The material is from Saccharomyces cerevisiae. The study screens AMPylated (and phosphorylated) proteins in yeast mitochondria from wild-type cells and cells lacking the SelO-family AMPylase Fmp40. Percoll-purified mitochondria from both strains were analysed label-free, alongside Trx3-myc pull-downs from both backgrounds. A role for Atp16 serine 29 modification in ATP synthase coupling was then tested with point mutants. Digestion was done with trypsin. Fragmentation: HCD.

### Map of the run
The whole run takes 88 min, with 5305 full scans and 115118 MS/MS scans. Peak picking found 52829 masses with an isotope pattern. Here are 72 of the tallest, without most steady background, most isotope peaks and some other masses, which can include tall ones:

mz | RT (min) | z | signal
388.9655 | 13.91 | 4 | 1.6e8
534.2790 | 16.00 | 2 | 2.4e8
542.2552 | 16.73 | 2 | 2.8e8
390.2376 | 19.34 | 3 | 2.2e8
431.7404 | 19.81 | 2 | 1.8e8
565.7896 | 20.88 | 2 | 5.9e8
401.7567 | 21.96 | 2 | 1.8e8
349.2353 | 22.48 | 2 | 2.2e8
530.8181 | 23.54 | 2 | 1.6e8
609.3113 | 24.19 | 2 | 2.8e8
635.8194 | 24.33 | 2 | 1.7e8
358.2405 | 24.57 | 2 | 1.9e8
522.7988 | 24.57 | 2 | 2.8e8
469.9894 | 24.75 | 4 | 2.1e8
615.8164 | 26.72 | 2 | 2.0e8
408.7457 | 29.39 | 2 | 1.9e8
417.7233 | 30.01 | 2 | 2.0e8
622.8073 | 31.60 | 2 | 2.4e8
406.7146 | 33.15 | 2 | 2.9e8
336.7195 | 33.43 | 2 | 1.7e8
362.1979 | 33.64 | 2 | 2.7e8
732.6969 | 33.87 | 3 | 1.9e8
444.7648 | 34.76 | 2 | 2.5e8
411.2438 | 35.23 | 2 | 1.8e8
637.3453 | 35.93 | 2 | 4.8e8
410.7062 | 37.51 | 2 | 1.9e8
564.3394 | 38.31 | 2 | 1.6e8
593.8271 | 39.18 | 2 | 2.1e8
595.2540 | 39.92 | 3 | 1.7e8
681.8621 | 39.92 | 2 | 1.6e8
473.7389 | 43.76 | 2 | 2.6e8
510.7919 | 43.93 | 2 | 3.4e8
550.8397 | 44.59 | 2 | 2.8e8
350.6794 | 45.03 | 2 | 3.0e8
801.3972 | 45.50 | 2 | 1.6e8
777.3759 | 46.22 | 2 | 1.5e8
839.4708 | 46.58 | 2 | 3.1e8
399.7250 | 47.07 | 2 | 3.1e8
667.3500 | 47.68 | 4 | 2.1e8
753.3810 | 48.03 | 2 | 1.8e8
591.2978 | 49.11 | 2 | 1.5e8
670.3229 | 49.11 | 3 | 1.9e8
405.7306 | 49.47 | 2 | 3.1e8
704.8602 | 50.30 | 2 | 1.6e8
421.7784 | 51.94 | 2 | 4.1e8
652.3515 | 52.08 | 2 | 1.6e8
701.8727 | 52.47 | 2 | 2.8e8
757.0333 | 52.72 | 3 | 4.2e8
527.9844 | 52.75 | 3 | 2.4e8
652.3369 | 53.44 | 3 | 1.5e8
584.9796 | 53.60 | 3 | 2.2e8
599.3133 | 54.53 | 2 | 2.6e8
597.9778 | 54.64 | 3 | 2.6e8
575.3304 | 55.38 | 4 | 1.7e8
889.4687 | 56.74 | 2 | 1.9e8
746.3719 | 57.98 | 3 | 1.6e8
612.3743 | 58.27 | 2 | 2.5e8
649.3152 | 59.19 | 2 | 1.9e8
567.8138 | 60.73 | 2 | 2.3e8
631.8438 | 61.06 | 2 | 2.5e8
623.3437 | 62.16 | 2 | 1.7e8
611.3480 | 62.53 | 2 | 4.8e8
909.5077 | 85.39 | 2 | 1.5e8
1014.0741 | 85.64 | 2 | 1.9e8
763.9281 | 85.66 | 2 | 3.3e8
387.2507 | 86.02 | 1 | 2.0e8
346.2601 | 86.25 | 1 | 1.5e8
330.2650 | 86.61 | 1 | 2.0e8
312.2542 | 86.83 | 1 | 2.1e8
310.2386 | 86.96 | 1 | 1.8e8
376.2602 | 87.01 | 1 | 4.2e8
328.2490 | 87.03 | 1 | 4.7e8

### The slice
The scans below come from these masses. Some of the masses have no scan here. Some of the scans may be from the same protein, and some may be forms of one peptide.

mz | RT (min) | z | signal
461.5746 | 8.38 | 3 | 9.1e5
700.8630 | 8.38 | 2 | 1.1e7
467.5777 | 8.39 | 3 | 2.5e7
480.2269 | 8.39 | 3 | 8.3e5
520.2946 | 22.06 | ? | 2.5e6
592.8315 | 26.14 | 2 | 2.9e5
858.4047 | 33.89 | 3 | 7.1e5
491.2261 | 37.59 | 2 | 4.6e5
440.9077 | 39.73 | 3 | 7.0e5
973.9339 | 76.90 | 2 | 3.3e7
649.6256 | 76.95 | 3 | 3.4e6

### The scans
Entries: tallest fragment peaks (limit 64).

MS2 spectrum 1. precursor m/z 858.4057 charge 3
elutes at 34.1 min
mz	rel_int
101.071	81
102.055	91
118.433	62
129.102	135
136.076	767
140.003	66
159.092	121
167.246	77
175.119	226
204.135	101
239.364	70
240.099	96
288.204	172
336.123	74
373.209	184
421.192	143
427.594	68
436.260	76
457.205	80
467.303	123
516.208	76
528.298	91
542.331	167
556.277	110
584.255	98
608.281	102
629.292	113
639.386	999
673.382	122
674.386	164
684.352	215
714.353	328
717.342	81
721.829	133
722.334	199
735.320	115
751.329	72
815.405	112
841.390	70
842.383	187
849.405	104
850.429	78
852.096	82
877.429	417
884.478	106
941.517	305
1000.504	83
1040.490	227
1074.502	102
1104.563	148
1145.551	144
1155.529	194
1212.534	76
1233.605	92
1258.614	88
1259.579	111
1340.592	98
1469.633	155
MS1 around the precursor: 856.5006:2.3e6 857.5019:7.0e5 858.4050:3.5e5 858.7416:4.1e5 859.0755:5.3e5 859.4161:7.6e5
Annotated peaks:
y2 +GK 204.135
y5 +PQL 542.331
y6 +P 639.386
y9 +SSA 884.478
y10 +G 941.517
y11 +Y 1104.563
y12 +E 1233.605
b5 556.277
b7 +SA 714.353
b8 +Y 877.429
b9 +Y 1040.490
b10 +N[+0.9840] 1155.529
b11 +G 1212.534
b12 +Q 1340.592
b13 +E 1469.633
b13 2+ 735.320
y1-H2O 129.102
int(YN[+0.9840]G) 336.123
int(PPQL) 436.260
immonium Q 101.071
immonium E 102.055
immonium Y 136.076
ID: REGNVSAYYN[+0.9840]GQEYGSSAPPQLGK [near certain, 98%]
Protein: Mitochondrial outer membrane protein OM45 (OM45, P16547)

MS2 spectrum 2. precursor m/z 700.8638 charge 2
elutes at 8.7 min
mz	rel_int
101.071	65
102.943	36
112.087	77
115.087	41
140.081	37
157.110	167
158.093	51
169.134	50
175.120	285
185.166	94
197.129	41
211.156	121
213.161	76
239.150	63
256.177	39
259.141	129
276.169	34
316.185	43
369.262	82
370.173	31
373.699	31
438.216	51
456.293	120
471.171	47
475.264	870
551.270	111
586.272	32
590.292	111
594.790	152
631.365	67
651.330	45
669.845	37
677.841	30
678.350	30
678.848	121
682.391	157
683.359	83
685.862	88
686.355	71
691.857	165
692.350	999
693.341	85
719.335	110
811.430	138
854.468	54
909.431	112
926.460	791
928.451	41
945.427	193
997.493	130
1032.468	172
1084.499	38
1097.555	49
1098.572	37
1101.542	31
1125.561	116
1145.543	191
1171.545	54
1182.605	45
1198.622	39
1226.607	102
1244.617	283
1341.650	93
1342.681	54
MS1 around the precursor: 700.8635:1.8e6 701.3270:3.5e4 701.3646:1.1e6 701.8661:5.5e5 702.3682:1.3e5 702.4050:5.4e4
Annotated peaks:
y1 +R 175.120
y2 +T 276.169
y4 +AQ 475.264
y5 +D 590.292
y6 +E 719.335
y8 +PE 945.427
y9 +S 1032.468
y10 +I 1145.543
y11 +V 1244.617
b2 +RV 256.177
b3 +I 369.262
b4 +S 456.293
b6 +PE 682.391
b7 +E 811.430
b8 +D 926.460
b9 +A 997.493
b10 +Q 1125.561
b11 +T 1226.607
y1-H2O 157.110
y1-NH3 158.093
y2-NH3 259.141
b2-NH3 239.150
b8-NH3 909.431
p-H2O 2+ 691.857
p-NH3 2+ 692.350
int(VI-CO) 185.166
int(VI) 213.161
int(PEED) 471.171
immonium Q 101.071
immonium R-NH3 112.087
ID: RVISPEEDAQTR [near certain, 99%]
Protein: Mitochondrial outer membrane protein OM45 (OM45, P16547)

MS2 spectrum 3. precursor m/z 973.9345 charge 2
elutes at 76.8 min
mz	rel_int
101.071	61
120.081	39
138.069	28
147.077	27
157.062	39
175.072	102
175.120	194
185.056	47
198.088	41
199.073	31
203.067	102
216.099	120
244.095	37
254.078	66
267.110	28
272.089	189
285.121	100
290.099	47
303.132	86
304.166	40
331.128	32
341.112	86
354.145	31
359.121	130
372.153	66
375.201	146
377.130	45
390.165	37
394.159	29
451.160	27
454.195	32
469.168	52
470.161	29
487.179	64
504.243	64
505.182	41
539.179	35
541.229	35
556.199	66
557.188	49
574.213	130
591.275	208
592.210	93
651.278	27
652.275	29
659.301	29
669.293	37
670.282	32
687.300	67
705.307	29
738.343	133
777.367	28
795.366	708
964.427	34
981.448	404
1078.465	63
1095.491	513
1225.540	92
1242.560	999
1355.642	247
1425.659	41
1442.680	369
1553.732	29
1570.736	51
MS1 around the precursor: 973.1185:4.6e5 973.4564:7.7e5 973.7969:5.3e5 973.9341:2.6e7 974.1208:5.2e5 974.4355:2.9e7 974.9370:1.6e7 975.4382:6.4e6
Annotated peaks:
y1 +R 175.120
y2 +E 304.166
y3 +A 375.201
y4 +E 504.243
y5 +S 591.275
y6 +F 738.343
y7 +G 795.366
y8 +W 981.448
y9 +N 1095.491
y10 +F 1242.560
y11 +I 1355.642
y12 +S 1442.680
y13 +Q 1570.736
b2 +DS 203.067
b3 +S 290.099
b4 +S 377.130
b7 +QSI 705.307
y8-NH3 964.427
y9-NH3 1078.465
y10-NH3 1225.540
y12-NH3 1425.659
b2-H2O 185.056
b3-H2O 272.089
b4-H2O 359.121
b5-H2O 487.179
b6-H2O 574.213
b7-H2O 687.300
a2 175.072
int(SQ-H2O) 198.088
int(SQ) 216.099
int(SSQ-H2O) 285.121
int(SSQ) 303.132
int(SSSQ) 390.165
immonium Q 101.071
immonium F 120.081
ID: DSSSQSIFNWGFSEAER [near certain, 99%]
Protein: Mitochondrial outer membrane protein OM45 (OM45, P16547)

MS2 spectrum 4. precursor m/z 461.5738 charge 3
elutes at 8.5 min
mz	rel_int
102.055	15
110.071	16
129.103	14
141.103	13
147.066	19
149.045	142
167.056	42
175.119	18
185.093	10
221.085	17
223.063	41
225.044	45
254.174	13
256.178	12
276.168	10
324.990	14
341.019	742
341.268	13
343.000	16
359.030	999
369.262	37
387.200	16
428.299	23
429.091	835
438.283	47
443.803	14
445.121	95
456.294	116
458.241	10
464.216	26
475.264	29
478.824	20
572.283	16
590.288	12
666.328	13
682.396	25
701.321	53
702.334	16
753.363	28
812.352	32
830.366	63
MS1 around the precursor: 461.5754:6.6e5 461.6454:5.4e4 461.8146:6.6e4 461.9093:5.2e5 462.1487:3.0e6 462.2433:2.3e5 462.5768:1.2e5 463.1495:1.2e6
Annotated peaks:
y1 +R 175.119
y2 +T 276.168
y4 +AQ 475.264
y5 +D 590.288
y6 +E[-18.0106] 701.321
y7 +E 830.366
y8 2+ +P 464.216
b2 +RV 256.178
b3 +I 369.262
b4 +S 456.294
b6 +PE 682.396
y3-NH3 387.200
y4-NH3 458.241
y5-H2O 572.283
y7-H2O 812.352
b4-H2O 438.283
a3 341.268
a4 428.299
immonium E 102.055
ID: RVISPEE[-18.0106]DAQTR [long shot, 30%] / RVISPEED[-18.0106]AQTR [long shot, 5%]
The fragments leave the site open.
Protein: Mitochondrial outer membrane protein OM45 (OM45, P16547), if the peptide is right

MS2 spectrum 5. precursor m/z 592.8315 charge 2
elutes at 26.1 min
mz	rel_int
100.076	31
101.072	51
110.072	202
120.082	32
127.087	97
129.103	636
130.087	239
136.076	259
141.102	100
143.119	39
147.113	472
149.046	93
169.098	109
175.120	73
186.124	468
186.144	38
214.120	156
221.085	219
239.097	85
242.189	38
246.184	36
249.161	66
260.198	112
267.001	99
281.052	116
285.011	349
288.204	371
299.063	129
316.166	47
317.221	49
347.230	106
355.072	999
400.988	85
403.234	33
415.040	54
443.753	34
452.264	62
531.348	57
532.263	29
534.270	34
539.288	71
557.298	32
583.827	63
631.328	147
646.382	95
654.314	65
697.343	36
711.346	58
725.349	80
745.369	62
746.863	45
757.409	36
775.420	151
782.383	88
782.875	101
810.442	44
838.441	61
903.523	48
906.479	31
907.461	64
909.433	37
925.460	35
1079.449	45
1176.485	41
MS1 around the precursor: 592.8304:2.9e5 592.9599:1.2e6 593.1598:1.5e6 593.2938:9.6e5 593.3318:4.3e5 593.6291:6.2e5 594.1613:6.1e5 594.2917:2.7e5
Annotated peaks:
y1 +K 147.113
y2 +L 260.198
y3 +S 347.230
y5 +AL 531.348
y6 +D 646.382
y7 +E 775.420
y8 +K 903.523
y8 2+ 452.264
b5 539.288
b6 +D 654.314
b7 +A 725.349
b8 +L 838.441
b9 +S 925.460
y1-H2O 129.103
y1-NH3 130.087
y2-H2O 242.189
y7-H2O 757.409
y8-NH3 2+ 443.753
b9-H2O 907.461
a8 810.442
p-H2O 2+ 583.827
immonium Q 101.072
ID: [-17.0265]-QGIKEDALSLK [near certain, 99%]
Protein: Mitochondrial outer membrane protein OM45 (OM45, P16547)

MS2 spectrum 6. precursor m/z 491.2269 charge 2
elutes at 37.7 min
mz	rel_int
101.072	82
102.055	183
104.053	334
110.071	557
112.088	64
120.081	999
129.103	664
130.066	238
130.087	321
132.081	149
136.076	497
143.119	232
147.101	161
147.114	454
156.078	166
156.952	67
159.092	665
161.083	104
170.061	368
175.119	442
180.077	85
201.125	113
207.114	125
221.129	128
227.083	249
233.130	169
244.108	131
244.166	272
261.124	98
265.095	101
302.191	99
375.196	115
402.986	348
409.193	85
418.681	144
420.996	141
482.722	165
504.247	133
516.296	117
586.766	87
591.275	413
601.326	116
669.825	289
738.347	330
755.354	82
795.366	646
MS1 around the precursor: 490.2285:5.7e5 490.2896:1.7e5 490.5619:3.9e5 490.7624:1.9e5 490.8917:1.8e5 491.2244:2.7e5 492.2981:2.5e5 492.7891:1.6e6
Against scan 3, the neutral mass is about 965.42 Da lighter. Shared peaks include scan 3's y1, y3, y4, y5, y6 and y7.
Annotated peaks:
y1 +R 175.119
y3 +AE 375.196
y4 +E 504.247
y5 +S 591.275
y6 +F 738.347
y7 +G 795.366
b2 +WG 244.108
immonium E 102.055
immonium R-NH3 112.088
immonium F 120.081
immonium W 159.092
ID: WGFSEAER [near certain, 99%]
Protein: Mitochondrial outer membrane protein OM45 (OM45, P16547)

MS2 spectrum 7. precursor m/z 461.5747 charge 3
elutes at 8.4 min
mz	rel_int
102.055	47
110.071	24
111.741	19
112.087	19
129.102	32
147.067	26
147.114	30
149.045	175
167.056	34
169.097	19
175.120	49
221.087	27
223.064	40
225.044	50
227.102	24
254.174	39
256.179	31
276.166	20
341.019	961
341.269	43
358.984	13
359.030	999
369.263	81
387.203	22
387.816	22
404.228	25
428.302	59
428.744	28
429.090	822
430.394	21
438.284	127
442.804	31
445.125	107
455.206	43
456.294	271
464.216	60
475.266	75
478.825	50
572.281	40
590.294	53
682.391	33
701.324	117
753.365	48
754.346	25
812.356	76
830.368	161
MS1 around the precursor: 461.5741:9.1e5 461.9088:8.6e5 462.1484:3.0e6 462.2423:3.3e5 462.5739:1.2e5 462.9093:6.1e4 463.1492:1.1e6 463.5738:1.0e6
Relative to scan 2, the neutral mass is about 18.01 Da lighter. Recurring here: that scan's b2, b3, b4, b6, y1, y2, y4 and y5. Shifted by that mass: that scan's y6 to 701.324.
Annotated peaks:
y1 +R 175.120
y2 +T 276.166
y3 +Q 404.228
y4 +A 475.266
y5 +D 590.294
y6 +E[-18.0106] 701.324
y7 +E 830.368
y8 2+ +P 464.216
b2 +RV 256.179
b3 +I 369.263
b4 +S 456.294
b6 +PE 682.391
y3-NH3 387.203
y5-H2O 572.281
y7-H2O 812.356
y8-H2O 2+ 455.206
b4-H2O 438.284
a3 341.269
a4 428.302
immonium E 102.055
immonium R-NH3 112.087
ID: RVISPEE[-18.0106]DAQTR [likely, 70%] / RVISPEED[-18.0106]AQTR [long shot, 20%]
The fragments leave the site open.
Protein: Mitochondrial outer membrane protein OM45 (OM45, P16547)

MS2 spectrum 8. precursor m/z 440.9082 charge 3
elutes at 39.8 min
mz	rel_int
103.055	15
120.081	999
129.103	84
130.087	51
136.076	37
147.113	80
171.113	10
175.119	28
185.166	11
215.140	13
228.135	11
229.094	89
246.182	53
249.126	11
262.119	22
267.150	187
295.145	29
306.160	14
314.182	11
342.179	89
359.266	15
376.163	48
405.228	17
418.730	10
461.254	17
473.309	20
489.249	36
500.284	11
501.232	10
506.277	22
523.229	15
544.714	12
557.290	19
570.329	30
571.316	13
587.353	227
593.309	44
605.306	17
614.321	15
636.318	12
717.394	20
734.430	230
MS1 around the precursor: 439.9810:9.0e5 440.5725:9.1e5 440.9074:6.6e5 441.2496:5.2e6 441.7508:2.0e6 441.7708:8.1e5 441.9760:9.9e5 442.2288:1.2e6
Annotated peaks:
y1 +R 175.119
y2 +M 306.160
y3 +V 405.228
y4 +T 506.277
y5 +S 593.309
b4 501.232
b5 +L 614.321
y4-NH3 489.249
ID: NEKELLSTVMR with an M+1 precursor [very likely, 90%]
Protein: Mitochondrial outer membrane protein OM45 (OM45, P16547)

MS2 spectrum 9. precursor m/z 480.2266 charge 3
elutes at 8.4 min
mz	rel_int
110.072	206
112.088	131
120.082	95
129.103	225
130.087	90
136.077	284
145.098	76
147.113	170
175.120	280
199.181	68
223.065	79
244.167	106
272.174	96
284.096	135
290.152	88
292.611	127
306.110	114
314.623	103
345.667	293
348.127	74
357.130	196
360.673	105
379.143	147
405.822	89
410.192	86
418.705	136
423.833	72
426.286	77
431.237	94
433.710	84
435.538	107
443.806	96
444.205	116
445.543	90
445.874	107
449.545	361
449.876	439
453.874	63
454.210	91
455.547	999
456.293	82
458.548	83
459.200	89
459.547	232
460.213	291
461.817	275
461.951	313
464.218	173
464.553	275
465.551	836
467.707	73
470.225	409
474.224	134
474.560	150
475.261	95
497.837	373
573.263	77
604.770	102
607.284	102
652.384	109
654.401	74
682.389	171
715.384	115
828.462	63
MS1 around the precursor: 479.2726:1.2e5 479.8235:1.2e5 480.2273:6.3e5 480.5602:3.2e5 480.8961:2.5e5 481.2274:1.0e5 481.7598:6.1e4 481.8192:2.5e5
Annotated peaks:
y1 +R 175.120
y4 +AQT 475.261
y5 2+ +D[+37.9469] 314.623
y6 2+ +E 379.143
b4 456.293
b6 +PE 682.389
y5-NH3 2+ 306.110
p-H2O 3+ 474.224
immonium R-NH3 112.088
p-H2O 3+ isotope 474.560
ID: RVISPEEDAQTR, carrying a calcium ion in place of two protons (+37.947 Da) at an undetermined site [toss-up, 40%]
Protein: Mitochondrial outer membrane protein OM45 (OM45, P16547), if the peptide is right

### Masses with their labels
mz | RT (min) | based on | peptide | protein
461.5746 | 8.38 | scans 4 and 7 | RVISPEE[-18.0106]DAQTR (site uncertain) | OM45
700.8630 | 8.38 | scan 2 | RVISPEEDAQTR | OM45
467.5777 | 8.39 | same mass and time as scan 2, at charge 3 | RVISPEEDAQTR | OM45
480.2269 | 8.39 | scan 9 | RVISPEEDAQTR plus a calcium ion in place of two protons (+37.947 Da), site not determined (only a guess) | OM45, if the peptide is right
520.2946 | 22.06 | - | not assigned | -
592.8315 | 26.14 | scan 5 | [-17.0265]-QGIKEDALSLK | OM45
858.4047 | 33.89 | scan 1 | REGNVSAYYN[+0.9840]GQEYGSSAPPQLGK | OM45
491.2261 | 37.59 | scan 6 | WGFSEAER | OM45
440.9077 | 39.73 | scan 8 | NEKELLSTVMR with an M+1 precursor | OM45
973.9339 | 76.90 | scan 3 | DSSSQSIFNWGFSEAER | OM45
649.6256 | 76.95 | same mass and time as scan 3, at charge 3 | DSSSQSIFNWGFSEAER | OM45

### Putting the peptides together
- Scans 1, 2, 3, 5, 6, 7 and 8: 6 peptides of Mitochondrial outer membrane protein OM45 (OM45, P16547). These scans cover residues 32-55, 61-71, 91-102, 111-127 and 150-160 of its 393 residues. Scans 4 and 9 may belong here too.